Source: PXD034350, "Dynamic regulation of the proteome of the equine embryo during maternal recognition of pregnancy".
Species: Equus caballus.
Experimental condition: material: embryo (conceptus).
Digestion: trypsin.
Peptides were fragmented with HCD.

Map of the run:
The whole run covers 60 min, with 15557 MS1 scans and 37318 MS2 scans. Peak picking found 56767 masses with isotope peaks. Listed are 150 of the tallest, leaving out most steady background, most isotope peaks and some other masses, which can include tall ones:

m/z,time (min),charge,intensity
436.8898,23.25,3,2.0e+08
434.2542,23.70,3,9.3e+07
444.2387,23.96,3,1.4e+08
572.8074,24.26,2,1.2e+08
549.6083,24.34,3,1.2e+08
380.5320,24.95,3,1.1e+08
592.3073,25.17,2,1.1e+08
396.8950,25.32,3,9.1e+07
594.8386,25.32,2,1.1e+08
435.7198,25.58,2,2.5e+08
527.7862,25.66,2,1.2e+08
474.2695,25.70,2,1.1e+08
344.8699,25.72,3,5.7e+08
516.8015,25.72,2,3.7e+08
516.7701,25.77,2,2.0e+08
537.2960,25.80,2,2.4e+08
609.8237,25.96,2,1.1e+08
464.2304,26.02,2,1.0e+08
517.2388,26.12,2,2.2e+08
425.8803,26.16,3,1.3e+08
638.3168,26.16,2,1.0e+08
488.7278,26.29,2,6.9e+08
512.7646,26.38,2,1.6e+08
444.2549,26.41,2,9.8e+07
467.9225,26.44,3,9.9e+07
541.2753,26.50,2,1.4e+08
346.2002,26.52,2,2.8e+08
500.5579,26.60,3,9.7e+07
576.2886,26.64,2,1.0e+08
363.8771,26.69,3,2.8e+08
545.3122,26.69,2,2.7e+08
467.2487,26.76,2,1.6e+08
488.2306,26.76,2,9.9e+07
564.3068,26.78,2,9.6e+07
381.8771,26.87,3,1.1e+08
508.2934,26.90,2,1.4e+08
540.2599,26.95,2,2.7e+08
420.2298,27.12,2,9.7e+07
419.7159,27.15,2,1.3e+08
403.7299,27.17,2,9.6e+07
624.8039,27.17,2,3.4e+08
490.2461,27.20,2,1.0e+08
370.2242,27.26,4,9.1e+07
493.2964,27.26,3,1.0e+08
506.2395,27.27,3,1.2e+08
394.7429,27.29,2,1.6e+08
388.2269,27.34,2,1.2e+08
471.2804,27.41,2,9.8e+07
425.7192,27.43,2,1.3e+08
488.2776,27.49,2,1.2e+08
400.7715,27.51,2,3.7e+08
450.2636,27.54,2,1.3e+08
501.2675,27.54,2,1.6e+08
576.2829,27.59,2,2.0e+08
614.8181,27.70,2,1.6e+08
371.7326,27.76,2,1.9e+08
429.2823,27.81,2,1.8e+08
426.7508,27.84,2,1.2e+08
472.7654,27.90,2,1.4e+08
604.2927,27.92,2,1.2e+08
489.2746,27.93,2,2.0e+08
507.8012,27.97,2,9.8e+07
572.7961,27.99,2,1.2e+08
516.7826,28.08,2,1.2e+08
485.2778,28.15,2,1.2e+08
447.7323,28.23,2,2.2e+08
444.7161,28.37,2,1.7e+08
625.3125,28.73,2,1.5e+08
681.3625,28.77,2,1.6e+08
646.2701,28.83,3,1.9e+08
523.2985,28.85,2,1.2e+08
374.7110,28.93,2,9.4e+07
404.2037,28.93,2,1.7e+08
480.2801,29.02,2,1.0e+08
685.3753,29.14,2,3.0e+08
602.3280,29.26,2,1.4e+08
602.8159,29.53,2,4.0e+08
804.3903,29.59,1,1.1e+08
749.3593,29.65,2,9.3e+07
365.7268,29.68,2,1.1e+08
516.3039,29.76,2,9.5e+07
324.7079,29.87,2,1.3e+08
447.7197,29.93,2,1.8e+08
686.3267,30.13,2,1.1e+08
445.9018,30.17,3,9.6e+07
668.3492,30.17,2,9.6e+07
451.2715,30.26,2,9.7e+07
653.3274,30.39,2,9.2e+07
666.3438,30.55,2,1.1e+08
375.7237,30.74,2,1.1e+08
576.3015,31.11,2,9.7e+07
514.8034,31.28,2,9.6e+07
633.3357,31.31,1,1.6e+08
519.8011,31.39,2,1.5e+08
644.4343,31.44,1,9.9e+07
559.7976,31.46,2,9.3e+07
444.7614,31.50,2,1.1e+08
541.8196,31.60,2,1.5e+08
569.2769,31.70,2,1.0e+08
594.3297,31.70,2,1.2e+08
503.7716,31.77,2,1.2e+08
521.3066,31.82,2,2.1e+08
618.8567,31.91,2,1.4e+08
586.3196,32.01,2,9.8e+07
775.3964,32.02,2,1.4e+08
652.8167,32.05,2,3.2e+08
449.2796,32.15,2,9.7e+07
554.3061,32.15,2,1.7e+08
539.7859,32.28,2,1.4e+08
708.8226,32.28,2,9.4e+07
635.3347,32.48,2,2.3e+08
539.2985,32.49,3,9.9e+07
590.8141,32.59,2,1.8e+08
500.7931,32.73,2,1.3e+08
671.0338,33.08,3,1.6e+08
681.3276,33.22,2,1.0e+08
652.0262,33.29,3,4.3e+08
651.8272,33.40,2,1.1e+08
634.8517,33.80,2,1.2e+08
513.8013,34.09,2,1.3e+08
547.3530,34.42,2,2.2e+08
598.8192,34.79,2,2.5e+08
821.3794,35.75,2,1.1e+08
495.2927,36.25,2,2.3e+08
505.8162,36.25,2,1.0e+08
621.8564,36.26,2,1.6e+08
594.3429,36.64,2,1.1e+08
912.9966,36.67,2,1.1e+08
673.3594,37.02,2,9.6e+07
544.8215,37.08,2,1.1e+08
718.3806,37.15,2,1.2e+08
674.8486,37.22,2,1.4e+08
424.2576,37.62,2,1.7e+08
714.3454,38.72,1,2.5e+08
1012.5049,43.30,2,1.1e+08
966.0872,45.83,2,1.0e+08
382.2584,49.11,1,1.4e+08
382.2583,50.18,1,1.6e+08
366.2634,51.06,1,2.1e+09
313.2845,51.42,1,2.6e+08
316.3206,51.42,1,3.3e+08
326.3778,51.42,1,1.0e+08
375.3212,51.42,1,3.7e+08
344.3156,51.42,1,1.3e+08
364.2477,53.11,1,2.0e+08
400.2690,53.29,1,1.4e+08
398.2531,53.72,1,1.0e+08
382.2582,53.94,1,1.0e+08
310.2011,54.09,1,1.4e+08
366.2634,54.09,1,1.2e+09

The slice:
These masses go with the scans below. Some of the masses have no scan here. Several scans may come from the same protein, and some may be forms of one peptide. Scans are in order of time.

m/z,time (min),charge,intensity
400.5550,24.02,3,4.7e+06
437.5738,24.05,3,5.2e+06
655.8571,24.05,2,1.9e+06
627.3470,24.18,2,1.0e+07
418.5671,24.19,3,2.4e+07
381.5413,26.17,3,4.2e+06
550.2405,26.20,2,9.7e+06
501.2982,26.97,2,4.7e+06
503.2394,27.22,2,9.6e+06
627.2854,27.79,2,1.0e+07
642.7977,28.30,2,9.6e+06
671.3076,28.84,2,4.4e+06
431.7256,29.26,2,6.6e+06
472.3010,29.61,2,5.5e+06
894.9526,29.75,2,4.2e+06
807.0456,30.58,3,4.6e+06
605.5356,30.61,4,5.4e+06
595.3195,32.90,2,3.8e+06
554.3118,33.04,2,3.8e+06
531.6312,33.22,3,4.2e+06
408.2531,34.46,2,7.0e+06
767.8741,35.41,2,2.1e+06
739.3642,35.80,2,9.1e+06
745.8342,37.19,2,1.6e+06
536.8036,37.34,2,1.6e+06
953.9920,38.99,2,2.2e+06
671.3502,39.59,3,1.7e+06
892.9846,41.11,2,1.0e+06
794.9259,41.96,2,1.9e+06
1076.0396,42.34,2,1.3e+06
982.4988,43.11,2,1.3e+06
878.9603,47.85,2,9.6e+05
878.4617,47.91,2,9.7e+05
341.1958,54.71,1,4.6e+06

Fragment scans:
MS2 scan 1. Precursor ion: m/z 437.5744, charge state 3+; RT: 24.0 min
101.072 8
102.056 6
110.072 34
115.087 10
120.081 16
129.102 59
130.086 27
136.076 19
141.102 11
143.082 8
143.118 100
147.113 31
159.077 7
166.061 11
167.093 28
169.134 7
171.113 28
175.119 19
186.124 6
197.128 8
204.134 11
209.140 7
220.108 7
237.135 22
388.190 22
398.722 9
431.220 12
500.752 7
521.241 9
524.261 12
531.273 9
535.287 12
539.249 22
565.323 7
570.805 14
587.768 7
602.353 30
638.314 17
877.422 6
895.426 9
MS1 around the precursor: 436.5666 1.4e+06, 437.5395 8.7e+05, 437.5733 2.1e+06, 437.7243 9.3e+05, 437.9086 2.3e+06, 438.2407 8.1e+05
Matches: {"GLAATTH[+57.0215]PTASVK": 0.40, "another sequence or form": 0.60}
Protein: Hexokinase-2 (HK2, A2PYL6), if the peptide is right
Ion assignments:
101.072 8 none
102.056 6 none
110.072 34 Imm-H
115.087 10 internal-AA-CO
120.081 16 none
129.102 59 y1-H2O
130.086 27 y1-NH3
136.076 19 none
141.102 11 none
143.082 8 internal-AA
143.118 100 a2
147.113 31 y1
159.077 7 internal-AS
166.061 11 none
167.093 28 none
169.134 7 none
171.113 28 b2
175.119 19 none
186.124 6 none
197.128 8 none
204.134 11 none
209.140 7 none
220.108 7 none
237.135 22 none
388.190 22 none
398.722 9 y7++
431.220 12 none
500.752 7 none
521.241 9 none
524.261 12 b11-H2O++
531.273 9 none
535.287 12 y10++
539.249 22 none
565.323 7 none
570.805 14 y11++
587.768 7 none
602.353 30 y6
638.314 17 none
877.422 6 none
895.426 9 none

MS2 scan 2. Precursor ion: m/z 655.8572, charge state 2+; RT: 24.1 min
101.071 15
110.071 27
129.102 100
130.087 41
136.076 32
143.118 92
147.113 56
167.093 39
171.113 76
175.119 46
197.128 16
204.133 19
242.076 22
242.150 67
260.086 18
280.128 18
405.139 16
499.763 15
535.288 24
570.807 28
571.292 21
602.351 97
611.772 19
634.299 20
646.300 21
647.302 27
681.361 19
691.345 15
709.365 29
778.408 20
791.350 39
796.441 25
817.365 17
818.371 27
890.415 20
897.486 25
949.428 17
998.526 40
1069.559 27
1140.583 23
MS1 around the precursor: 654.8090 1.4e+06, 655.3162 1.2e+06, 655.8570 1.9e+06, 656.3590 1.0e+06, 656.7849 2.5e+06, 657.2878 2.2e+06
Matches: {"GLAATTH[+57.0215]PTASVK": 0.90}
Protein: Hexokinase-2 (HK2, A2PYL6)
Ion assignments:
101.071 15 none
110.071 27 Imm-H
129.102 100 y1-H2O
130.087 41 y1-NH3
136.076 32 none
143.118 92 a2
147.113 56 y1
167.093 39 none
171.113 76 b2
175.119 46 none
197.128 16 none
204.133 19 none
242.076 22 none
242.150 67 b3
260.086 18 none
280.128 18 none
405.139 16 none
499.763 15 y9++
535.288 24 y10++
570.807 28 y11++
571.292 21 none
602.351 97 y6
611.772 19 none
634.299 20 none
646.300 21 none
647.302 27 none
681.361 19 none
691.345 15 b7-H2O
709.365 29 b7
778.408 20 y7-H2O
791.350 39 none
796.441 25 y7
817.365 17 none
818.371 27 none
890.415 20 none
897.486 25 y8
949.428 17 none
998.526 40 y9
1069.559 27 y10
1140.583 23 y11

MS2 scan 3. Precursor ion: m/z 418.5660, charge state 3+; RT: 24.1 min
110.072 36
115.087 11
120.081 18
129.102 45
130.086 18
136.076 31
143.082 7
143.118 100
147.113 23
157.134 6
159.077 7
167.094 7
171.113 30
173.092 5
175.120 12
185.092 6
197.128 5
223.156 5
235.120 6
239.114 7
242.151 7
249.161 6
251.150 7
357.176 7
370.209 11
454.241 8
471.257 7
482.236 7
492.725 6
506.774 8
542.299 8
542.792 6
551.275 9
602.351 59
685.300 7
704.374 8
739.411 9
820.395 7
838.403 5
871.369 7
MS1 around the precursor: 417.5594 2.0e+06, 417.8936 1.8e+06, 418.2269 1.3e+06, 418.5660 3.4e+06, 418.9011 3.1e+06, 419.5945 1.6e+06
Compared with scan 2, this peptide measures about 57.02 Da lighter. Recurring here: scan 2's b2, b3, y1 and y6. Moved by the same mass, divided by the ion's charge: scan 2's y7 to 739.411, y9++ to 471.257, y10++ to 506.774, y11++ to 542.299.
Matches: {"GLAATTHPTASVK": 0.99}
Protein: Hexokinase-2 (HK2, A2PYL6)
Ion assignments:
110.072 36 Imm-H
115.087 11 internal-AA-CO
120.081 18 none
129.102 45 y1-H2O
130.086 18 y1-NH3
136.076 31 none
143.082 7 internal-AA
143.118 100 a2
147.113 23 y1
157.134 6 none
159.077 7 internal-AS
167.094 7 none
171.113 30 b2
173.092 5 internal-AT
175.120 12 none
185.092 6 none
197.128 5 none
223.156 5 none
235.120 6 internal-HP
239.114 7 internal-TH
242.151 7 b3
249.161 6 none
251.150 7 none
357.176 7 internal-PTAS
370.209 11 y7++
454.241 8 none
471.257 7 y9++
482.236 7 none
492.725 6 none
506.774 8 y10++
542.299 8 y11++
542.792 6 none
551.275 9 none
602.351 59 y6
685.300 7 none
704.374 8 none
739.411 9 y7
820.395 7 none
838.403 5 none
871.369 7 none

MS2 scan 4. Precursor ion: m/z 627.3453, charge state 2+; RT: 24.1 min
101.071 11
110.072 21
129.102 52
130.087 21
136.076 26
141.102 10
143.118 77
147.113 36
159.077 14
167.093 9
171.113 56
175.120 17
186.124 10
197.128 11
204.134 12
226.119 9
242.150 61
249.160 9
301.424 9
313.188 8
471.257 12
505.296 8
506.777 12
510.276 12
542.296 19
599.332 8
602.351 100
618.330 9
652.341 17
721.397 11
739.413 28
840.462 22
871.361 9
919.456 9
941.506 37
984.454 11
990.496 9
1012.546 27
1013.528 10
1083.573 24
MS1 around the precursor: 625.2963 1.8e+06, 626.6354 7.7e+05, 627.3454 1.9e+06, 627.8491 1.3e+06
The same neutral mass as scan 3, at another charge and at about the same time. The peaks in common include that scan's b2, b3, y1, y6, y7, y9++, y10++ and y11++.
Matches: {"GLAATTHPTASVK": 0.99}
Protein: Hexokinase-2 (HK2, A2PYL6)
Ion assignments:
101.071 11 none
110.072 21 Imm-H
129.102 52 y1-H2O
130.087 21 y1-NH3
136.076 26 none
141.102 10 none
143.118 77 a2
147.113 36 y1
159.077 14 internal-AS
167.093 9 none
171.113 56 b2
175.120 17 none
186.124 10 none
197.128 11 none
204.134 12 none
226.119 9 none
242.150 61 b3
249.160 9 none
301.424 9 none
313.188 8 b4
471.257 12 y9++
505.296 8 y5
506.777 12 y10++
510.276 12 none
542.296 19 y11++
599.332 8 none
602.351 100 y6
618.330 9 none
652.341 17 b7
721.397 11 y7-H2O
739.413 28 y7
840.462 22 y8
871.361 9 none
919.456 9 none
941.506 37 y9
984.454 11 none
990.496 9 b11-H2O
1012.546 27 y10
1013.528 10 none
1083.573 24 y11

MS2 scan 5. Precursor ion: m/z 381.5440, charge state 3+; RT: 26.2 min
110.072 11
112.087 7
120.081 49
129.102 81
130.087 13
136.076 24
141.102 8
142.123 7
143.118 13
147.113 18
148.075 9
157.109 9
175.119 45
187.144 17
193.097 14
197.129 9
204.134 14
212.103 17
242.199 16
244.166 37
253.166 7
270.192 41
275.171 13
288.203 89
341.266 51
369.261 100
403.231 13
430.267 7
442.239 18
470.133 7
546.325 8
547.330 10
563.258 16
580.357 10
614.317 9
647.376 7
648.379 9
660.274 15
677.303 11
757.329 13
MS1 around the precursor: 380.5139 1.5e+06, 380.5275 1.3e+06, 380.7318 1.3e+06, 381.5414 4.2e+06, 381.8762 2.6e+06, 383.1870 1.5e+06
Matches: {"RLVPNC[+57.0215]DIR": 0.90}
Protein: Hexokinase-2 (HK2, A2PYL6)
Ion assignments:
110.072 11 none
112.087 7 Imm-R-NH3
120.081 49 none
129.102 81 none
130.087 13 none
136.076 24 none
141.102 8 none
142.123 7 none
143.118 13 none
147.113 18 none
148.075 9 none
157.109 9 y1-H2O
175.119 45 y1
187.144 17 none
193.097 14 none
197.129 9 internal-VP
204.134 14 none
212.103 17 internal-PN
242.199 16 a2
244.166 37 none
253.166 7 b2-NH3
270.192 41 b2
275.171 13 none
288.203 89 y2
341.266 51 a3
369.261 100 b3
403.231 13 y3
430.267 7 none
442.239 18 none
470.133 7 none
546.325 8 none
547.330 10 none
563.258 16 y4
580.357 10 b5
614.317 9 none
647.376 7 none
648.379 9 none
660.274 15 y5-NH3
677.303 11 y5
757.329 13 y6-NH3

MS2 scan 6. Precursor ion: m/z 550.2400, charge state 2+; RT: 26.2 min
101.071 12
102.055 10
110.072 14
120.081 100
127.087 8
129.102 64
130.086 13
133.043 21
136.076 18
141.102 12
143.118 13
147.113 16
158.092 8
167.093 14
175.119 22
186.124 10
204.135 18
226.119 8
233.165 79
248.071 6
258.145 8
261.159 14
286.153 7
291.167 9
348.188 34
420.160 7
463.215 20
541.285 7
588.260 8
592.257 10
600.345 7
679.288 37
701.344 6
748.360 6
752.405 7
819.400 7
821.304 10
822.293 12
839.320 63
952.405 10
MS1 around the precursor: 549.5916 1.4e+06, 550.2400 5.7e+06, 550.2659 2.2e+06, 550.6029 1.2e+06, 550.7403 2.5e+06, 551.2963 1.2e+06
Matches: {"FLC[+57.0215]SEDGSGK": 0.99}
Protein: Hexokinase-2 (HK2, A2PYL6)
Ion assignments:
101.071 12 none
102.055 10 Imm-E
110.072 14 none
120.081 100 Imm-F
127.087 8 none
129.102 64 y1-H2O
130.086 13 y1-NH3
133.043 21 Imm-C(cam)
136.076 18 none
141.102 12 none
143.118 13 none
147.113 16 y1
158.092 8 none
167.093 14 none
175.119 22 none
186.124 10 y2-H2O
204.135 18 y2
226.119 8 none
233.165 79 a2
248.071 6 internal-C[+57.0215]S
258.145 8 none
261.159 14 b2
286.153 7 none
291.167 9 y3
348.188 34 y4
420.160 7 y8++
463.215 20 y5
541.285 7 none
588.260 8 none
592.257 10 y6
600.345 7 none
679.288 37 y7
701.344 6 none
748.360 6 none
752.405 7 none
819.400 7 none
821.304 10 y8-H2O
822.293 12 y8-NH3
839.320 63 y8
952.405 10 y9

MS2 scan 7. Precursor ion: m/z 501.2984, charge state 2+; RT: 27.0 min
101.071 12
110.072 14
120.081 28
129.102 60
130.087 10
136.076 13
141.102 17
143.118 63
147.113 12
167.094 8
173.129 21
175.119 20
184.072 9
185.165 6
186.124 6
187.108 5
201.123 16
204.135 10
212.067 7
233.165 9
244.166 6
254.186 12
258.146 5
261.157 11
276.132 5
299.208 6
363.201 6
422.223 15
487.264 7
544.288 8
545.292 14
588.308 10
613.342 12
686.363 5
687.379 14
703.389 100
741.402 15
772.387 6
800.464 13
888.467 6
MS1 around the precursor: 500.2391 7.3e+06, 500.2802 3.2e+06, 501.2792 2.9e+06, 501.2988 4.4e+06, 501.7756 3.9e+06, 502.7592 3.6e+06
Matches: no peptide assigned

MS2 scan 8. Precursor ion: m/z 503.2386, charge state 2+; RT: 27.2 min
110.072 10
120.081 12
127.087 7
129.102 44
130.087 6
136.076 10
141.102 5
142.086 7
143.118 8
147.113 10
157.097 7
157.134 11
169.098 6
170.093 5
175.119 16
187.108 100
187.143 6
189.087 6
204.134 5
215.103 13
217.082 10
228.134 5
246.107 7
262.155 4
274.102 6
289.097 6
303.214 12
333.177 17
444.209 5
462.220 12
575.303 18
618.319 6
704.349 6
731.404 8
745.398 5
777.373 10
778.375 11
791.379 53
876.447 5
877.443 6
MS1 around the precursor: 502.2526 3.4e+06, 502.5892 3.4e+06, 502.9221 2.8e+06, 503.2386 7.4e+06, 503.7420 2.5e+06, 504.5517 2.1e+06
Matches: {"DVSEIEGEK": 0.99}
Protein: Hexokinase-2 (HK2, A2PYL6)
Ion assignments:
110.072 10 none
120.081 12 none
127.087 7 none
129.102 44 y1-H2O
130.087 6 y1-NH3
136.076 10 none
141.102 5 none
142.086 7 none
143.118 8 none
147.113 10 y1
157.097 7 none
157.134 11 none
169.098 6 none
170.093 5 none
175.119 16 none
187.108 100 a2
187.143 6 none
189.087 6 internal-SE-CO
204.134 5 none
215.103 13 b2
217.082 10 internal-SE
228.134 5 none
246.107 7 none
262.155 4 none
274.102 6 none
289.097 6 none
303.214 12 none
333.177 17 y3
444.209 5 y4-H2O
462.220 12 y4
575.303 18 y5
618.319 6 none
704.349 6 y6
731.404 8 none
745.398 5 none
777.373 10 none
778.375 11 none
791.379 53 y7
876.447 5 none
877.443 6 none

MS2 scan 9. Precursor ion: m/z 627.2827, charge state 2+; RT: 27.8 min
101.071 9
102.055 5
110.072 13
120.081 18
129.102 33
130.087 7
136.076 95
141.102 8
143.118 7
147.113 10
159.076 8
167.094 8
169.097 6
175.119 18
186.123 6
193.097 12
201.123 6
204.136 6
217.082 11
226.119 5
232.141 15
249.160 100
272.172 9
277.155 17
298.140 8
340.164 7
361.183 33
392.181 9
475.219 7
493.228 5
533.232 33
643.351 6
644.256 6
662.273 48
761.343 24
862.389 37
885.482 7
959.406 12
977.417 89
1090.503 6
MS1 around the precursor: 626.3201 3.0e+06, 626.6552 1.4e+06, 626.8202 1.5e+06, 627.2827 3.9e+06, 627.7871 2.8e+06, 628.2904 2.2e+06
Matches: {"YIDTVEGDEGR": 0.90}
Protein: Hexokinase-2 (HK2, A2PYL6)
Ion assignments:
101.071 9 none
102.055 5 Imm-E
110.072 13 none
120.081 18 none
129.102 33 none
130.087 7 none
136.076 95 Imm-Y
141.102 8 none
143.118 7 none
147.113 10 none
159.076 8 none
167.094 8 none
169.097 6 none
175.119 18 y1
186.123 6 none
193.097 12 none
201.123 6 internal-TV
204.136 6 none
217.082 11 internal-DT
226.119 5 none
232.141 15 y2
249.160 100 a2
272.172 9 none
277.155 17 b2
298.140 8 none
340.164 7 none
361.183 33 y3
392.181 9 b3
475.219 7 b4-H2O
493.228 5 b4
533.232 33 y5
643.351 6 none
644.256 6 none
662.273 48 y6
761.343 24 y7
862.389 37 y8
885.482 7 none
959.406 12 y9-H2O
977.417 89 y9
1090.503 6 y10

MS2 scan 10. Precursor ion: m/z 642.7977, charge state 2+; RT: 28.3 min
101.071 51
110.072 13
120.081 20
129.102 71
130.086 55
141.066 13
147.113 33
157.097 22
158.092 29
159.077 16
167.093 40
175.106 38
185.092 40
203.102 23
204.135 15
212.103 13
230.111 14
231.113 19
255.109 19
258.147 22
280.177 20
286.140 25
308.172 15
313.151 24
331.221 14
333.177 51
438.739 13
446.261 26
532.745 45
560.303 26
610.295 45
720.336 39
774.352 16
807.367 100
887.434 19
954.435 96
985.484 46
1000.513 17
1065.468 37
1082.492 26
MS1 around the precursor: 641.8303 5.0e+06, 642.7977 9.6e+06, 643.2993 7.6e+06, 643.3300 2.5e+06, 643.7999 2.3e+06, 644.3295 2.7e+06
Matches: {"TTQFSC[+57.0215]NLGEK": 0.99}
Protein: Fatty acid binding protein 5 (FABP5, A0A5F5PY53)
Ion assignments:
101.071 51 Imm-Q
110.072 13 none
120.081 20 Imm-F
129.102 71 y1-H2O
130.086 55 y1-NH3
141.066 13 none
147.113 33 y1
157.097 22 none
158.092 29 none
159.077 16 none
167.093 40 none
175.106 38 a2
185.092 40 b2-H2O
203.102 23 b2
204.135 15 none
212.103 13 internal-TQ-H2O
230.111 14 internal-TQ
231.113 19 none
255.109 19 none
258.147 22 y2-H2O
280.177 20 none
286.140 25 none
308.172 15 none
313.151 24 b3-H2O
331.221 14 none
333.177 51 y3
438.739 13 none
446.261 26 y4
532.745 45 y9-H2O++
560.303 26 y5
610.295 45 none
720.336 39 y6
774.352 16 none
807.367 100 y7
887.434 19 none
954.435 96 y8
985.484 46 none
1000.513 17 none
1065.468 37 y9-NH3
1082.492 26 y9

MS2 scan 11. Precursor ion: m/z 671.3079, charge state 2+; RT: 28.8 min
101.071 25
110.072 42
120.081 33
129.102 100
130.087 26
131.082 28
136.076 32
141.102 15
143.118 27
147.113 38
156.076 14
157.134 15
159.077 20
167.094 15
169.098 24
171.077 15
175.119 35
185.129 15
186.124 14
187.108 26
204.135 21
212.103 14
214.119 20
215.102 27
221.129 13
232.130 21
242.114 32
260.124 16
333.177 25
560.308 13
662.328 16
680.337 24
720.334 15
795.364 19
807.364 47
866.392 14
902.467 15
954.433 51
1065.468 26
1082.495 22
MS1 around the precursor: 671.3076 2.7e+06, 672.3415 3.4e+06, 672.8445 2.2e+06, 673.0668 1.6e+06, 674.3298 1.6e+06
Relative to scan 10, the neutral mass is about 57.02 Da heavier. Recurring here: that scan's y1, y3, y5, y6, y7, y8 and y9. Shifted by that mass: scan 10's b2 to 260.124.
Matches: {"[+57.0215]-TTQFSC[+57.0215]NLGEK": 0.85, "another sequence or form": 0.15}
Protein: Fatty acid binding protein 5 (FABP5, A0A5F5PY53)
Ion assignments:
101.071 25 Imm-Q
110.072 42 none
120.081 33 Imm-F
129.102 100 y1-H2O
130.087 26 y1-NH3
131.082 28 a1
136.076 32 none
141.102 15 none
143.118 27 none
147.113 38 y1
156.076 14 none
157.134 15 none
159.077 20 b1
167.094 15 none
169.098 24 none
171.077 15 none
175.119 35 none
185.129 15 none
186.124 14 none
187.108 26 none
204.135 21 none
212.103 14 none
214.119 20 none
215.102 27 none
221.129 13 none
232.130 21 a2
242.114 32 b2-H2O
260.124 16 b2
333.177 25 y3
560.308 13 y5
662.328 16 none
680.337 24 none
720.334 15 y6
795.364 19 none
807.364 47 y7
866.392 14 none
902.467 15 none
954.433 51 y8
1065.468 26 y9-NH3
1082.495 22 y9

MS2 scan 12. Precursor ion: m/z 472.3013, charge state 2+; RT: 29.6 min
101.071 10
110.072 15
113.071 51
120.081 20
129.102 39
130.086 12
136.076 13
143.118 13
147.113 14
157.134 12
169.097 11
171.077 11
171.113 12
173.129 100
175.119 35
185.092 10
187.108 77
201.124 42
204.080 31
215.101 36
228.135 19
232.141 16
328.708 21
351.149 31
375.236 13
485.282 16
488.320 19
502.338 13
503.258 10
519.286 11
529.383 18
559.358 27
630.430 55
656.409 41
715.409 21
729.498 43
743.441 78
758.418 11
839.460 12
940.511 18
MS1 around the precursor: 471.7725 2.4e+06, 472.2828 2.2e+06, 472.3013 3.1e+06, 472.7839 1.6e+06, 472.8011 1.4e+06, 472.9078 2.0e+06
Matches: {"DVVTLIRK": 0.85, "another sequence or form": 0.15}
Protein: Hexokinase-2 (HK2, A2PYL6)
Ion assignments:
101.071 10 none
110.072 15 none
113.071 51 none
120.081 20 none
129.102 39 y1-H2O
130.086 12 y1-NH3
136.076 13 none
143.118 13 none
147.113 14 y1
157.134 12 none
169.097 11 none
171.077 11 none
171.113 12 none
173.129 100 none
175.119 35 none
185.092 10 none
187.108 77 a2
201.124 42 none
204.080 31 none
215.101 36 b2
228.135 19 none
232.141 16 none
328.708 21 none
351.149 31 none
375.236 13 none
485.282 16 none
488.320 19 none
502.338 13 none
503.258 10 none
519.286 11 none
529.383 18 y4
559.358 27 none
630.430 55 y5
656.409 41 none
715.409 21 none
729.498 43 y6
743.441 78 none
758.418 11 none
839.460 12 none
940.511 18 none

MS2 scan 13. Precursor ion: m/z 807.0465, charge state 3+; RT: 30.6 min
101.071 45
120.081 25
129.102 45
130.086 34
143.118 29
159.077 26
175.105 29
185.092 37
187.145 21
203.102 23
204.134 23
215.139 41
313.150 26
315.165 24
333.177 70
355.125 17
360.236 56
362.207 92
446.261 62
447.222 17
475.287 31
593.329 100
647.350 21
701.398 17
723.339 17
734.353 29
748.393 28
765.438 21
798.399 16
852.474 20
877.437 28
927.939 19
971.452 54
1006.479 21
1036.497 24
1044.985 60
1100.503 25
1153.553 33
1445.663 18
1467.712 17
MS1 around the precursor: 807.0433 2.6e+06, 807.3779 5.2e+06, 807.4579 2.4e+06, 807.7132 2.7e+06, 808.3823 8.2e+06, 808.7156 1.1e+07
Matches: {"TTQFSC[+57.0215]NLGEKFEETTADGRK": 0.99}
Protein: Fatty acid binding protein 5 (FABP5, A0A5F5PY53)
Ion assignments:
101.071 45 Imm-Q
120.081 25 Imm-F
129.102 45 y1-H2O
130.086 34 y1-NH3
143.118 29 none
159.077 26 none
175.105 29 a2
185.092 37 b2-H2O
187.145 21 none
203.102 23 b2
204.134 23 none
215.139 41 none
313.150 26 b3-H2O
315.165 24 internal-GEK
333.177 70 none
355.125 17 none
360.236 56 y3
362.207 92 none
446.261 62 none
447.222 17 none
475.287 31 none
593.329 100 none
647.350 21 y6
701.398 17 none
723.339 17 none
734.353 29 y13++
748.393 28 y7
765.438 21 none
798.399 16 none
852.474 20 none
877.437 28 y8
927.939 19 y16++
971.452 54 y17++
1006.479 21 y9
1036.497 24 none
1044.985 60 y18++
1100.503 25 y19-NH3++
1153.553 33 y10
1445.663 18 none
1467.712 17 y13

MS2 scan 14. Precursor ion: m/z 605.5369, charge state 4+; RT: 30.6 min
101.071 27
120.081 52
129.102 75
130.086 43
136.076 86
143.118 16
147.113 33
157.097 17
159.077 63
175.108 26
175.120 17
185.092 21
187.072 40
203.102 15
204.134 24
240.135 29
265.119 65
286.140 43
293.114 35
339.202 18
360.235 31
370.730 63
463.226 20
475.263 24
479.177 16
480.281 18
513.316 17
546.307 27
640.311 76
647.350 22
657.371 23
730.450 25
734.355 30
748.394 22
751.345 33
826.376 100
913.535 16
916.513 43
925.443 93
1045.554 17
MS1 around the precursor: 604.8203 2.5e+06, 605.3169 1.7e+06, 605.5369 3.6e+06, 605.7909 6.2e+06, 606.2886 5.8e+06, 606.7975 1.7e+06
Same neutral mass as scan 13, at another charge and at about the same time. Shared peaks include that scan's b2, y3, y6, y7 and y13++.
Matches: {"TTQFSC[+57.0215]NLGEKFEETTADGRK": 0.90}
Protein: Fatty acid binding protein 5 (FABP5, A0A5F5PY53)
Ion assignments:
101.071 27 Imm-Q
120.081 52 Imm-F
129.102 75 y1-H2O
130.086 43 y1-NH3
136.076 86 none
143.118 16 none
147.113 33 y1
157.097 17 none
159.077 63 none
175.108 26 a2
175.120 17 none
185.092 21 b2-H2O
187.072 40 none
203.102 15 b2
204.134 24 none
240.135 29 none
265.119 65 none
286.140 43 none
293.114 35 none
339.202 18 none
360.235 31 y3
370.730 63 none
463.226 20 none
475.263 24 y4
479.177 16 none
480.281 18 none
513.316 17 none
546.307 27 none
640.311 76 none
647.350 22 y6
657.371 23 none
730.450 25 none
734.355 30 y13++
748.394 22 y7
751.345 33 none
826.376 100 none
913.535 16 none
916.513 43 none
925.443 93 none
1045.554 17 none

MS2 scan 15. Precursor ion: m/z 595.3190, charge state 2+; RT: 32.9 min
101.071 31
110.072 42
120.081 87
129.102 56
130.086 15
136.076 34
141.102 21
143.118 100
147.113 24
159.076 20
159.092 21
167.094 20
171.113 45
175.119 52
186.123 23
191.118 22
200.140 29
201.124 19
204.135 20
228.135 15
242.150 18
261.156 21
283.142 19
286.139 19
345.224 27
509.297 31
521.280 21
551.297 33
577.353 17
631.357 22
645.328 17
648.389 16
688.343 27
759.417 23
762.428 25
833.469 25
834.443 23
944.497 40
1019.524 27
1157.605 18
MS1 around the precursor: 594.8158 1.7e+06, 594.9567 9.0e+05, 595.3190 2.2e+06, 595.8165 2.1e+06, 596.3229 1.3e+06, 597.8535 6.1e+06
Matches: {"VADAANAAAFIR": 0.99}
Protein: ATP-binding cassette sub-family B member 10, mitochondrial (ABCB10, A0A9L0RH67)
Ion assignments:
101.071 31 none
110.072 42 none
120.081 87 Imm-F
129.102 56 none
130.086 15 none
136.076 34 none
141.102 21 none
143.118 100 a2
147.113 24 none
159.076 20 none
159.092 21 none
167.094 20 none
171.113 45 b2
175.119 52 y1
186.123 23 none
191.118 22 none
200.140 29 none
201.124 19 none
204.135 20 none
228.135 15 none
242.150 18 none
261.156 21 none
283.142 19 none
286.139 19 b3
345.224 27 none
509.297 31 none
521.280 21 none
551.297 33 none
577.353 17 y5
631.357 22 y6-NH3
645.328 17 none
648.389 16 y6
688.343 27 none
759.417 23 none
762.428 25 y7
833.469 25 y8
834.443 23 none
944.497 40 none
1019.524 27 y10
1157.605 18 none

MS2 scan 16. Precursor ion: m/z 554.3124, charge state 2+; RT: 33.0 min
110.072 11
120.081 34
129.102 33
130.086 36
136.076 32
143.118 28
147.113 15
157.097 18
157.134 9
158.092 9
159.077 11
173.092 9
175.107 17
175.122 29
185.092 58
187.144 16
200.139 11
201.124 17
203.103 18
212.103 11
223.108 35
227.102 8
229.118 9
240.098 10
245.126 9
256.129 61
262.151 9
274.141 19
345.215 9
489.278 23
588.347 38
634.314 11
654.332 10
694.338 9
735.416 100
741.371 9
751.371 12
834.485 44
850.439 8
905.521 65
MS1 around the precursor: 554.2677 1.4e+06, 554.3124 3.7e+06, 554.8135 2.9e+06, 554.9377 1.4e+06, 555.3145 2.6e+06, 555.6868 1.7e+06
Matches: {"TTAVFVNISR": 0.99}
Protein: Glyoxylate reductase/hydroxypyruvate reductase (GRHPR, A0A3Q2GSF0)
Ion assignments:
110.072 11 none
120.081 34 Imm-F
129.102 33 none
130.086 36 none
136.076 32 none
143.118 28 none
147.113 15 none
157.097 18 none
157.134 9 none
158.092 9 y1-NH3
159.077 11 none
173.092 9 internal-TA
175.107 17 a2
175.122 29 none
185.092 58 b2-H2O
187.144 16 none
200.139 11 none
201.124 17 internal-IS
203.103 18 b2
212.103 11 none
223.108 35 none
227.102 8 none
229.118 9 none
240.098 10 none
245.126 9 y2-NH3
256.129 61 b3-H2O
262.151 9 y2
274.141 19 b3
345.215 9 none
489.278 23 y4
588.347 38 y5
634.314 11 none
654.332 10 none
694.338 9 none
735.416 100 y6
741.371 9 none
751.371 12 none
834.485 44 y7
850.439 8 none
905.521 65 y8

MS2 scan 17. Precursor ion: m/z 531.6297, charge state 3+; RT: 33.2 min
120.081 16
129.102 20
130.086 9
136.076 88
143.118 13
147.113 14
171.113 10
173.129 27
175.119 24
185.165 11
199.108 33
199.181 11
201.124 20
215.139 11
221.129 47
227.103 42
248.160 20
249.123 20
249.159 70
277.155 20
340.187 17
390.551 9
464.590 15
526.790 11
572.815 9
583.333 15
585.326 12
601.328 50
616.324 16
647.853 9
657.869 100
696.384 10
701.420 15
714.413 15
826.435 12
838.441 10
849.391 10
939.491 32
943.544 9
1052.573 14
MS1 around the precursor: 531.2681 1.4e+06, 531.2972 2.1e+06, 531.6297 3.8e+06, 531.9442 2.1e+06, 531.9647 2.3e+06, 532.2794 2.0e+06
Matches: {"LSPELLTTGRFETK as its M+1 isotope": 0.99}
Protein: Hexokinase-2 (HK2, A2PYL6)
Ion assignments:
120.081 16 Imm-F
129.102 20 y1-H2O
130.086 9 y1-NH3
136.076 88 none
143.118 13 none
147.113 14 y1
171.113 10 none
173.129 27 a2
175.119 24 none
185.165 11 none
199.108 33 none
199.181 11 none
201.124 20 b2
215.139 11 none
221.129 47 none
227.103 42 none
248.160 20 y2
249.123 20 none
249.159 70 none
277.155 20 none
340.187 17 internal-PEL
390.551 9 none
464.590 15 y12+++
526.790 11 y9++
572.815 9 none
583.333 15 y10++
585.326 12 none
601.328 50 none
616.324 16 none
647.853 9 y11++
657.869 100 none
696.384 10 y12++
701.420 15 none
714.413 15 none
826.435 12 none
838.441 10 y7
849.391 10 none
939.491 32 y8
943.544 9 none
1052.573 14 y9

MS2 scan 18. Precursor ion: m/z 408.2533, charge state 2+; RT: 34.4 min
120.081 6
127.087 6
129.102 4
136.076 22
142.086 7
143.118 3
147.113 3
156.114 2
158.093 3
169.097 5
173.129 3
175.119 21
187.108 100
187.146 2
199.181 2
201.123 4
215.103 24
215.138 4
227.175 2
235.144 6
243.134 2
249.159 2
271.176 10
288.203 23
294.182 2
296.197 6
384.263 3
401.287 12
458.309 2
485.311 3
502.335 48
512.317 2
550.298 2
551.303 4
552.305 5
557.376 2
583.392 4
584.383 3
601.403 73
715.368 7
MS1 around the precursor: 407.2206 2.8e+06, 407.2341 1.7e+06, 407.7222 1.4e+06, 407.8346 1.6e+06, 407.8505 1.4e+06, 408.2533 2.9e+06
Relative to scan 12, the neutral mass is about 128.10 Da lighter. The peaks in common include scan 12's b2. Moved by the same mass: scan 12's y4 to 401.287 (y3 here), y5 to 502.335 (y4 here), y6 to 601.403 (y5 here).
Matches: {"DVVTLIR": 0.98}
Protein: Hexokinase-2 (HK2, A2PYL6)
Ion assignments:
120.081 6 none
127.087 6 none
129.102 4 none
136.076 22 none
142.086 7 none
143.118 3 none
147.113 3 none
156.114 2 none
158.093 3 y1-NH3
169.097 5 none
173.129 3 internal-VT-CO
175.119 21 y1
187.108 100 a2
187.146 2 internal-TL-CO
199.181 2 internal-LI-CO
201.123 4 internal-VT
215.103 24 b2
215.138 4 internal-TL
227.175 2 internal-LI
235.144 6 none
243.134 2 none
249.159 2 none
271.176 10 y2-NH3
288.203 23 y2
294.182 2 none
296.197 6 none
384.263 3 y3-NH3
401.287 12 y3
458.309 2 none
485.311 3 y4-NH3
502.335 48 y4
512.317 2 none
550.298 2 none
551.303 4 none
552.305 5 none
557.376 2 none
583.392 4 y5-H2O
584.383 3 y5-NH3
601.403 73 y5
715.368 7 none

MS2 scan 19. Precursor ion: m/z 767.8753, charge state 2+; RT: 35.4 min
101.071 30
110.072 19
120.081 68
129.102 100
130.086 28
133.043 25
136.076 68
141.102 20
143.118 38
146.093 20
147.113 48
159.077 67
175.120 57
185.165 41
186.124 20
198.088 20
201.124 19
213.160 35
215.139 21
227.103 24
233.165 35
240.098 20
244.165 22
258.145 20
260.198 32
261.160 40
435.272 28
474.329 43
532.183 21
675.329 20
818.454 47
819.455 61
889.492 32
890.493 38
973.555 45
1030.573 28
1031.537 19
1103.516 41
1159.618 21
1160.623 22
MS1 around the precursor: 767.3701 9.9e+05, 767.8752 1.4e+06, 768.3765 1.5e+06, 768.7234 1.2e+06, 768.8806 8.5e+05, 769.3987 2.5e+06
Matches: {"ASGC[+57.0215]E[+57.0215]GEDVVTLLK": 0.30, "ASGC[+57.0215]EGED[+57.0215]VVTLLK": 0.25, "ASGC[+57.0215]EGE[+57.0215]DVVTLLK": 0.20, "another sequence or form": 0.25}
The doubt is over which residue is modified.
Protein: Hexokinase-2 (HK2, A2PYL6), if the peptide is right
Ion assignments, taking the likeliest candidate:
101.071 30 none
110.072 19 none
120.081 68 none
129.102 100 y1-H2O
130.086 28 y1-NH3
133.043 25 Imm-C(cam)
136.076 68 none
141.102 20 none
143.118 38 none
146.093 20 none
147.113 48 y1
159.077 67 b2
175.120 57 none
185.165 41 none
186.124 20 none
198.088 20 b3-H2O
201.124 19 none
213.160 35 none
215.139 21 none
227.103 24 none
233.165 35 none
240.098 20 none
244.165 22 none
258.145 20 none
260.198 32 y2
261.160 40 none
435.272 28 none
474.329 43 y4
532.183 21 none
675.329 20 none
818.454 47 none
819.455 61 none
889.492 32 none
890.493 38 none
973.555 45 y9
1030.573 28 none
1031.537 19 none
1103.516 41 none
1159.618 21 y10
1160.623 22 y10 13C

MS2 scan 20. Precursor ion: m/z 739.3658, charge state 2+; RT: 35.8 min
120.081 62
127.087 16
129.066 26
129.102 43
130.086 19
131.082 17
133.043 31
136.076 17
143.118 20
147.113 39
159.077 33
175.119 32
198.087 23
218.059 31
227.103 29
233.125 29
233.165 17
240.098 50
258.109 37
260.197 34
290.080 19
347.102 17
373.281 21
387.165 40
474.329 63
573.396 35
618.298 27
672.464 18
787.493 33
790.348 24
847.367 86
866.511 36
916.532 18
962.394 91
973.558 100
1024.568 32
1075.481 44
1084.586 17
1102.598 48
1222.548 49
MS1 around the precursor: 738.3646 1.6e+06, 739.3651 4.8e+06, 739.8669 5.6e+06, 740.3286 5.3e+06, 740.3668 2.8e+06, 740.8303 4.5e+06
Matches: {"ASGC[+57.0215]EGEDVVTLLK": 0.99}
Protein: Hexokinase-2 (HK2, A2PYL6)
Ion assignments:
120.081 62 none
127.087 16 none
129.066 26 none
129.102 43 y1-H2O
130.086 19 y1-NH3
131.082 17 a2
133.043 31 Imm-C(cam)
136.076 17 none
143.118 20 none
147.113 39 y1
159.077 33 b2
175.119 32 none
198.087 23 b3-H2O
218.059 31 none
227.103 29 none
233.125 29 none
233.165 17 none
240.098 50 none
258.109 37 none
260.197 34 y2
290.080 19 none
347.102 17 internal-GC[+57.0215]E
373.281 21 y3
387.165 40 none
474.329 63 y4
573.396 35 y5
618.298 27 none
672.464 18 y6
787.493 33 y7
790.348 24 none
847.367 86 none
866.511 36 none
916.532 18 y8
962.394 91 none
973.558 100 y9
1024.568 32 none
1075.481 44 none
1084.586 17 y10-H2O
1102.598 48 y10
1222.548 49 none

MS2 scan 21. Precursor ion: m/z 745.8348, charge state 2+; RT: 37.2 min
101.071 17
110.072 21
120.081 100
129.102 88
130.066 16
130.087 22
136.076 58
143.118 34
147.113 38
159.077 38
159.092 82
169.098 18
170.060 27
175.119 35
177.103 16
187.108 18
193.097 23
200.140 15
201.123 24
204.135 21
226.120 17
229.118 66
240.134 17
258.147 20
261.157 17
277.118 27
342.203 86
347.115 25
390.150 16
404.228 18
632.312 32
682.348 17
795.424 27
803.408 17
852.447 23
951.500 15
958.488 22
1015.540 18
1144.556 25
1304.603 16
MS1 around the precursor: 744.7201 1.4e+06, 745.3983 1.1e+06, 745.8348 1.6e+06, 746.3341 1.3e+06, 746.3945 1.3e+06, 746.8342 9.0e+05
Matches: {"WC[+57.0215]E[+57.0215]YGLTFTEK": 0.50, "WC[+57.0215]EYGLTFTE[+57.0215]K": 0.15, "another sequence or form": 0.35}
The doubt is over which residue is modified.
Protein: Non-selective voltage-gated ion channel VDAC2 (VDAC2, A0A9L0STX8), if the peptide is right
Ion assignments, taking the likeliest candidate:
101.071 17 none
110.072 21 none
120.081 100 Imm-F
129.102 88 y1-H2O
130.066 16 none
130.087 22 y1-NH3
136.076 58 Imm-Y
143.118 34 none
147.113 38 y1
159.077 38 none
159.092 82 Imm-W
169.098 18 none
170.060 27 none
175.119 35 none
177.103 16 none
187.108 18 none
193.097 23 none
200.140 15 none
201.123 24 none
204.135 21 none
226.120 17 none
229.118 66 none
240.134 17 none
258.147 20 y2-H2O
261.157 17 none
277.118 27 none
342.203 86 none
347.115 25 b2
390.150 16 none
404.228 18 none
632.312 32 none
682.348 17 none
795.424 27 y7
803.408 17 none
852.447 23 none
951.500 15 none
958.488 22 y8
1015.540 18 none
1144.556 25 y9
1304.603 16 none

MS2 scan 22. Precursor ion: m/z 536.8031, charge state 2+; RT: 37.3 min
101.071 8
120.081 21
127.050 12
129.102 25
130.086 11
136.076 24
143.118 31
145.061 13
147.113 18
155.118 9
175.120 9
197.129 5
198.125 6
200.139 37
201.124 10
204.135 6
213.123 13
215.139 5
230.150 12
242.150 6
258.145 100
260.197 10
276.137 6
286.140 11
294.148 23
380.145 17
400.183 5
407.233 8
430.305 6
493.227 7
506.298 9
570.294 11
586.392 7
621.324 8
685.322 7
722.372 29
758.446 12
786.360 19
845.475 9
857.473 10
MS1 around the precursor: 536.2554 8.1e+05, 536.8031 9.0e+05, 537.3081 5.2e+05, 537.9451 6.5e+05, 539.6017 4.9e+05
Matches: {"[+57.0215]-DINSVAGVLK": 0.45, "D[+57.0215]INSVAGVLK": 0.25, "another sequence or form": 0.30}
The doubt is over which residue is modified.
Protein: SLIT-ROBO Rho GTPase activating protein 3 (SRGAP3, A0A5F5Q0D1), if the peptide is right
Ion assignments, taking the likeliest candidate:
101.071 8 none
120.081 21 none
127.050 12 none
129.102 25 y1-H2O
130.086 11 y1-NH3
136.076 24 none
143.118 31 none
145.061 13 a1
147.113 18 y1
155.118 9 none
175.120 9 none
197.129 5 none
198.125 6 none
200.139 37 none
201.124 10 none
204.135 6 none
213.123 13 none
215.139 5 none
230.150 12 none
242.150 6 none
258.145 100 a2
260.197 10 y2
276.137 6 none
286.140 11 b2
294.148 23 none
380.145 17 none
400.183 5 b3
407.233 8 none
430.305 6 none
493.227 7 none
506.298 9 none
570.294 11 none
586.392 7 y6
621.324 8 none
685.322 7 none
722.372 29 none
758.446 12 none
786.360 19 none
845.475 9 none
857.473 10 none

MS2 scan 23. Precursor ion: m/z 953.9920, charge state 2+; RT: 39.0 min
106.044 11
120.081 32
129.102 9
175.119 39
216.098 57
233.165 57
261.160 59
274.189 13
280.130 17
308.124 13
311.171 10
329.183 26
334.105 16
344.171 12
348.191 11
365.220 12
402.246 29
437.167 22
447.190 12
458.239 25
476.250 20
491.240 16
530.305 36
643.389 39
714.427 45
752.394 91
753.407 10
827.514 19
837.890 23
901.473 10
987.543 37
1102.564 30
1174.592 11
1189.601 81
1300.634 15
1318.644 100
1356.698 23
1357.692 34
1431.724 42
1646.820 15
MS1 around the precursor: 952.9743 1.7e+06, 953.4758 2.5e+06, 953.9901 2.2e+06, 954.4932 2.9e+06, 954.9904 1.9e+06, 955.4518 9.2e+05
Matches: {"FLSQIESDC[+57.0215]LALQQVR": 0.99}
Protein: Hexokinase-2 (HK2, A2PYL6)
Ion assignments:
106.044 11 none
120.081 32 Imm-F
129.102 9 none
175.119 39 y1
216.098 57 internal-SQ
233.165 57 a2
261.160 59 b2
274.189 13 y2
280.130 17 none
308.124 13 none
311.171 10 internal-LSQ-H2O
329.183 26 internal-LSQ
334.105 16 none
344.171 12 none
348.191 11 b3
365.220 12 none
402.246 29 y3
437.167 22 none
447.190 12 none
458.239 25 b4-H2O
476.250 20 b4
491.240 16 none
530.305 36 y4
643.389 39 y5
714.427 45 y6
752.394 91 none
753.407 10 none
827.514 19 y7
837.890 23 none
901.473 10 none
987.543 37 y8
1102.564 30 y9
1174.592 11 none
1189.601 81 y10
1300.634 15 y11-H2O
1318.644 100 y11
1356.698 23 none
1357.692 34 none
1431.724 42 y12
1646.820 15 y14

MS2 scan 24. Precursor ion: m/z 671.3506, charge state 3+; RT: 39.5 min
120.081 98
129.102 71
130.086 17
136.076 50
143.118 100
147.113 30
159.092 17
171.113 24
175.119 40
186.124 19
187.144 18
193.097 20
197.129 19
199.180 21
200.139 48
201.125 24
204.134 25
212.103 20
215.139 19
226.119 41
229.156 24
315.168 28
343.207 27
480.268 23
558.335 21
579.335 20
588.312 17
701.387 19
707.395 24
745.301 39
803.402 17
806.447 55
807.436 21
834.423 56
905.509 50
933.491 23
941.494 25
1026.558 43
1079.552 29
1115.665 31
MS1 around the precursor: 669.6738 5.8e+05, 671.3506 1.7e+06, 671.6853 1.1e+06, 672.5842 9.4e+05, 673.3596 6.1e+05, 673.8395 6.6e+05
Matches: {"YVRPGGGFVPNFQLFE[+57.0215]K": 0.40, "another sequence or form": 0.60}
Protein: Glutathione peroxidase (GPX3, A0A9L0SW24), if the peptide is right
Ion assignments:
120.081 98 Imm-F
129.102 71 y1-H2O
130.086 17 y1-NH3
136.076 50 Imm-Y
143.118 100 none
147.113 30 y1
159.092 17 none
171.113 24 none
175.119 40 none
186.124 19 none
187.144 18 none
193.097 20 none
197.129 19 none
199.180 21 none
200.139 48 none
201.125 24 none
204.134 25 none
212.103 20 internal-PGG
215.139 19 none
226.119 41 none
229.156 24 none
315.168 28 y2-H2O
343.207 27 none
480.268 23 none
558.335 21 none
579.335 20 none
588.312 17 none
701.387 19 none
707.395 24 none
745.301 39 none
803.402 17 none
806.447 55 none
807.436 21 none
834.423 56 b8
905.509 50 none
933.491 23 b9
941.494 25 none
1026.558 43 none
1079.552 29 y8
1115.665 31 none

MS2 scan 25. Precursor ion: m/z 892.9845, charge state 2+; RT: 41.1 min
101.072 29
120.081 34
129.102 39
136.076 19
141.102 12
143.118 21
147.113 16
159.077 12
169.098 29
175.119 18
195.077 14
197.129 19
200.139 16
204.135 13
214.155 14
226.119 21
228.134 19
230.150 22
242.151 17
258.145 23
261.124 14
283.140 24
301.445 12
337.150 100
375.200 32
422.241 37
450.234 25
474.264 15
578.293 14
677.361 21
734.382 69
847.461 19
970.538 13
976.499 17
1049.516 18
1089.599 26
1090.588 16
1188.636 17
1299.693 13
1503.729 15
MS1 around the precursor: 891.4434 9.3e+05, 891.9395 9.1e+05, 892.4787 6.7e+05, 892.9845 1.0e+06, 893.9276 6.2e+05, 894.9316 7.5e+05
Matches: {"EPQIQVLELPYVNNK as its M+1 isotope": 0.99}
Protein: Serpin B7 (SERPINB11, F6YAV2)
Ion assignments:
101.072 29 Imm-Q
120.081 34 none
129.102 39 y1-H2O
136.076 19 Imm-Y
141.102 12 none
143.118 21 none
147.113 16 y1
159.077 12 none
169.098 29 none
175.119 18 none
195.077 14 none
197.129 19 none
200.139 16 internal-QV-CO
204.135 13 none
214.155 14 internal-QI-CO
226.119 21 internal-PQ
228.134 19 internal-QV
230.150 22 none
242.151 17 internal-QI
258.145 23 none
261.124 14 internal-PY
283.140 24 none
301.445 12 none
337.150 100 b3-H2O
375.200 32 y3
422.241 37 none
450.234 25 b4-H2O
474.264 15 y4
578.293 14 b5-H2O
677.361 21 b6-H2O
734.382 69 y6
847.461 19 y7
970.538 13 none
976.499 17 y8
1049.516 18 none
1089.599 26 y9
1090.588 16 none
1188.636 17 none
1299.693 13 y11-NH3
1503.729 15 none

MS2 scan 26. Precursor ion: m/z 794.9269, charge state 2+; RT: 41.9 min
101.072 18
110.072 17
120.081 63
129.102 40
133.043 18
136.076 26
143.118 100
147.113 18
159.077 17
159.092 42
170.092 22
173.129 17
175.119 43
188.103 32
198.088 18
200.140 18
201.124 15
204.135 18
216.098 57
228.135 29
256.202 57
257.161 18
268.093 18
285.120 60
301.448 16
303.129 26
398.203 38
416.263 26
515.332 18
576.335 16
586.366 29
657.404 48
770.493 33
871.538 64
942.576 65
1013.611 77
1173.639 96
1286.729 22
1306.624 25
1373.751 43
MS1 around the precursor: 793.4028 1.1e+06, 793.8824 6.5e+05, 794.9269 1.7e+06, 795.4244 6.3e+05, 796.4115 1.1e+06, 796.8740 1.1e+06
Matches: {"[+57.0215]-SASLC[+57.0215]AATLAAVLQR": 0.70, "another sequence or form": 0.30}
Protein: Hexokinase-2 (HK2, A2PYL6), if the peptide is right
Ion assignments:
101.072 18 Imm-Q
110.072 17 none
120.081 63 none
129.102 40 none
133.043 18 Imm-C(cam)
136.076 26 none
143.118 100 none
147.113 18 none
159.077 17 internal-AS
159.092 42 none
170.092 22 none
173.129 17 internal-SL-CO
175.119 43 y1
188.103 32 a2
198.088 18 b2-H2O
200.140 18 none
201.124 15 internal-SL
204.135 18 none
216.098 57 b2
228.135 29 none
256.202 57 none
257.161 18 none
268.093 18 none
285.120 60 b3-H2O
301.448 16 none
303.129 26 b3
398.203 38 b4-H2O
416.263 26 y3
515.332 18 y4
576.335 16 none
586.366 29 y5
657.404 48 y6
770.493 33 y7
871.538 64 y8
942.576 65 y9
1013.611 77 y10
1173.639 96 y11
1286.729 22 y12
1306.624 25 none
1373.751 43 y13

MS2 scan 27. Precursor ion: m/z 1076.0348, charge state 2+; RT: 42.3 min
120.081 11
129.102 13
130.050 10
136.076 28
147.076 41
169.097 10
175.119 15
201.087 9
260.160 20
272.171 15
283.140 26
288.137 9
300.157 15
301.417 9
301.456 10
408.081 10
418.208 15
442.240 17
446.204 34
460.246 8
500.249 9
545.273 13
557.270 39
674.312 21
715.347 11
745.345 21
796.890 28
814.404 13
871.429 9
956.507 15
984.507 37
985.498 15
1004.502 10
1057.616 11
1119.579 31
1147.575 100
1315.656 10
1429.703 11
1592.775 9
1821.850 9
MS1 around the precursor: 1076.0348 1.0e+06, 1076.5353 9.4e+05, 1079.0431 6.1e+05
Matches: {"GRLDN[+0.9840]GTVGLYPANYVEAIQ": 0.98}
Protein: Protein kinase C and casein kinase substrate in neurons 2 (PACSIN2, A0A9L0T362)
Ion assignments:
120.081 11 none
129.102 13 none
130.050 10 y1-NH3
136.076 28 Imm-Y
147.076 41 y1
169.097 10 internal-PA
175.119 15 none
201.087 9 internal-EA
260.160 20 y2
272.171 15 none
283.140 26 internal-PAN
288.137 9 none
300.157 15 internal-VEA
301.417 9 none
301.456 10 none
408.081 10 none
418.208 15 none
442.240 17 b4
446.204 34 internal-YPAN
460.246 8 y4
500.249 9 internal-RLDN[+0.9840]
545.273 13 internal-PANYV
557.270 39 b5
674.312 21 internal-PANYVE
715.347 11 b7
745.345 21 none
796.890 28 b15++
814.404 13 b8
871.429 9 b9
956.507 15 none
984.507 37 b10
985.498 15 none
1004.502 10 y9
1057.616 11 none
1119.579 31 a11
1147.575 100 b11
1315.656 10 b13
1429.703 11 b14
1592.775 9 b15
1821.850 9 none

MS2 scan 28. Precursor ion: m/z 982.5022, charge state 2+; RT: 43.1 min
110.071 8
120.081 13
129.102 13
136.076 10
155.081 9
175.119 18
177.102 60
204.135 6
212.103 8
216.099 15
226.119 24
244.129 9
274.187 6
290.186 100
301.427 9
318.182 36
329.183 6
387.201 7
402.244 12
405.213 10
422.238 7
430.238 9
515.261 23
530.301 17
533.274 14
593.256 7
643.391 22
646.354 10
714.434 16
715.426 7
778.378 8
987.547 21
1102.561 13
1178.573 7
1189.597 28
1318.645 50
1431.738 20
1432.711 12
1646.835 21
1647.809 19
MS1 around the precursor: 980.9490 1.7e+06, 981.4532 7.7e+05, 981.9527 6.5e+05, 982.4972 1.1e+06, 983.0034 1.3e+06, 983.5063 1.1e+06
Compared with scan 23, this peptide measures about 57.02 Da heavier. Shared peaks include that scan's y5, y6, y8, y9, y10, y11, y12 and y14. Shifted by that mass: scan 23's b2 to 318.182, b3 to 405.213, b4 to 533.274.
Matches: {"[+57.0215]-FLSQIESDC[+57.0215]LALQQVR": 0.70, "another sequence or form": 0.30}
Protein: Hexokinase-2 (HK2, A2PYL6), if the peptide is right
Ion assignments:
110.071 8 none
120.081 13 Imm-F
129.102 13 none
136.076 10 none
155.081 9 none
175.119 18 y1
177.102 60 a1
204.135 6 none
212.103 8 none
216.099 15 internal-SQ
226.119 24 none
244.129 9 none
274.187 6 y2
290.186 100 a2
301.427 9 none
318.182 36 b2
329.183 6 internal-LSQ
387.201 7 b3-H2O
402.244 12 y3
405.213 10 b3
422.238 7 none
430.238 9 none
515.261 23 b4-H2O
530.301 17 y4
533.274 14 b4
593.256 7 none
643.391 22 y5
646.354 10 b5
714.434 16 y6
715.426 7 none
778.378 8 none
987.547 21 y8
1102.561 13 y9
1178.573 7 none
1189.597 28 y10
1318.645 50 y11
1431.738 20 y12
1432.711 12 none
1646.835 21 y14
1647.809 19 none

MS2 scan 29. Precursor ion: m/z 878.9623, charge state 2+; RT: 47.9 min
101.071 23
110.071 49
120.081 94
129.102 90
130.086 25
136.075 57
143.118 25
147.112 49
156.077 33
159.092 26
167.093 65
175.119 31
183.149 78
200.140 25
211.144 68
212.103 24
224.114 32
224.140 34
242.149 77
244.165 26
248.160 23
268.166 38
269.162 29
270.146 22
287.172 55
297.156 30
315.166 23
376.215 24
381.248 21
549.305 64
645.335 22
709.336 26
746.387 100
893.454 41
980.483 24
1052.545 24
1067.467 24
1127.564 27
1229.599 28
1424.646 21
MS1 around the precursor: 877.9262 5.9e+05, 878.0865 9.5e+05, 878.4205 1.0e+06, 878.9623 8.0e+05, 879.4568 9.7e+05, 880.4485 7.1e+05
Matches: {"LPLGFTFSFPC[+57.0215]IQTK as its M+1 isotope": 0.99}
Protein: Hexokinase-2 (HK2, A2PYL6)
Ion assignments:
101.071 23 Imm-Q
110.071 49 none
120.081 94 Imm-F
129.102 90 y1-H2O
130.086 25 y1-NH3
136.075 57 none
143.118 25 none
147.112 49 y1
156.077 33 none
159.092 26 none
167.093 65 none
175.119 31 none
183.149 78 a2
200.140 25 none
211.144 68 b2
212.103 24 none
224.114 32 none
224.140 34 none
242.149 77 none
244.165 26 none
248.160 23 y2
268.166 38 internal-PLG
269.162 29 none
270.146 22 none
287.172 55 none
297.156 30 none
315.166 23 none
376.215 24 y3
381.248 21 b4
549.305 64 none
645.335 22 none
709.336 26 none
746.387 100 y6
893.454 41 y7
980.483 24 y8
1052.545 24 none
1067.467 24 none
1127.564 27 y9
1229.599 28 none
1424.646 21 none

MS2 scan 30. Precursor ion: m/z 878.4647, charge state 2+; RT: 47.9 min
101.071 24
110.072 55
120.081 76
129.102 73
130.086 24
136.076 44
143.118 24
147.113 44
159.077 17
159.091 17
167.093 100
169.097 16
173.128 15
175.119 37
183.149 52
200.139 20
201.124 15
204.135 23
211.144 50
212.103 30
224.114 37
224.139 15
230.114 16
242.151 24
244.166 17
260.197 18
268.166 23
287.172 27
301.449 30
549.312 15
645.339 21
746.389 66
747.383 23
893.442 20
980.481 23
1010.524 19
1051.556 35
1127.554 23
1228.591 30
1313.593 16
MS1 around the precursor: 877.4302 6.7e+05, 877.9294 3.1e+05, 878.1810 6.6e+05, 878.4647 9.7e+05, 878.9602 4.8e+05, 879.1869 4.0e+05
Matches: {"LPLGFTFSFPC[+57.0215]IQTK": 0.95}
Protein: Hexokinase-2 (HK2, A2PYL6)
Ion assignments:
101.071 24 Imm-Q
110.072 55 none
120.081 76 Imm-F
129.102 73 y1-H2O
130.086 24 y1-NH3
136.076 44 none
143.118 24 none
147.113 44 y1
159.077 17 none
159.091 17 none
167.093 100 none
169.097 16 none
173.128 15 none
175.119 37 none
183.149 52 a2
200.139 20 none
201.124 15 none
204.135 23 none
211.144 50 b2
212.103 30 none
224.114 37 none
224.139 15 none
230.114 16 none
242.151 24 none
244.166 17 none
260.197 18 none
268.166 23 internal-PLG
287.172 27 none
301.449 30 none
549.312 15 none
645.339 21 none
746.389 66 y6
747.383 23 none
893.442 20 y7
980.481 23 y8
1010.524 19 b9
1051.556 35 none
1127.554 23 y9
1228.591 30 y10
1313.593 16 none

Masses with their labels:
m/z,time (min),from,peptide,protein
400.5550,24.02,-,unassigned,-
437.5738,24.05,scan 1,GLAATTH[+57.0215]PTASVK (only a guess),"HK2, if the peptide is right"
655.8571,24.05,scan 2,GLAATTH[+57.0215]PTASVK,HK2
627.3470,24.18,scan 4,GLAATTHPTASVK,HK2
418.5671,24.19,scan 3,GLAATTHPTASVK,HK2
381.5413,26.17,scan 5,RLVPNC[+57.0215]DIR,HK2
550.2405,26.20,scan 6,FLC[+57.0215]SEDGSGK,HK2
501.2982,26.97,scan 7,unassigned,-
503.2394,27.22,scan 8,DVSEIEGEK,HK2
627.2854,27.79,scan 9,YIDTVEGDEGR,HK2
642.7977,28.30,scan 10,TTQFSC[+57.0215]NLGEK,FABP5
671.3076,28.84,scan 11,[+57.0215]-TTQFSC[+57.0215]NLGEK,FABP5
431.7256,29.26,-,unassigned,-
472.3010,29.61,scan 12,DVVTLIRK,HK2
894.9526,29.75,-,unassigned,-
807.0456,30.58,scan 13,TTQFSC[+57.0215]NLGEKFEETTADGRK,FABP5
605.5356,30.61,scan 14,TTQFSC[+57.0215]NLGEKFEETTADGRK,FABP5
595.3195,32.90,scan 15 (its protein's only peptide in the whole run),VADAANAAAFIR,ABCB10 (rests on one peptide)
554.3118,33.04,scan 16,TTAVFVNISR,GRHPR
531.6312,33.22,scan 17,LSPELLTTGRFETK as its M+1 isotope,HK2
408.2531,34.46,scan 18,DVVTLIR,HK2
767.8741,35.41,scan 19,ASGC[+57.0215]E[+57.0215]GEDVVTLLK (only a guess),"HK2, if the peptide is right"
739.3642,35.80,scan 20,ASGC[+57.0215]EGEDVVTLLK,HK2
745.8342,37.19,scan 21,WC[+57.0215]E[+57.0215]YGLTFTEK (uncertain),"VDAC2, if the peptide is right"
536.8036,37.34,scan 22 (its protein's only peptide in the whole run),[+57.0215]-DINSVAGVLK (only a guess),"SRGAP3, if the peptide is right (rests on one peptide)"
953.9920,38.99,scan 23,FLSQIESDC[+57.0215]LALQQVR,HK2
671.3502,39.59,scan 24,YVRPGGGFVPNFQLFE[+57.0215]K (only a guess),"GPX3, if the peptide is right"
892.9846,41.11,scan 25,EPQIQVLELPYVNNK as its M+1 isotope,SERPINB11
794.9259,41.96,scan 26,[+57.0215]-SASLC[+57.0215]AATLAAVLQR (uncertain),"HK2, if the peptide is right"
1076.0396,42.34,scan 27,GRLDN[+0.9840]GTVGLYPANYVEAIQ,PACSIN2
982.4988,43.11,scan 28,[+57.0215]-FLSQIESDC[+57.0215]LALQQVR (uncertain),"HK2, if the peptide is right"
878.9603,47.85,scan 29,LPLGFTFSFPC[+57.0215]IQTK as its M+1 isotope,HK2
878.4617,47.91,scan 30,LPLGFTFSFPC[+57.0215]IQTK,HK2
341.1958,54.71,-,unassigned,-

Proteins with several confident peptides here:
- Scans 2, 3, 4, 5, 6, 8, 9, 12, 17, 18, 20, 23, 29 and 30: 11 peptides of Hexokinase-2 (HK2, A2PYL6). These scans cover residues 50-62, 148-162, 184-191, 244-254, 324-346, 433-451, 625-638 and 786-801 of its 917 residues. Scans 1, 19, 26 and 28 may belong here too.
- Scans 10, 11, 13 and 14: 2 peptides of Fatty acid binding protein 5 (FABP5, A0A5F5PY53). These scans cover residues 62-82 of its 135 residues.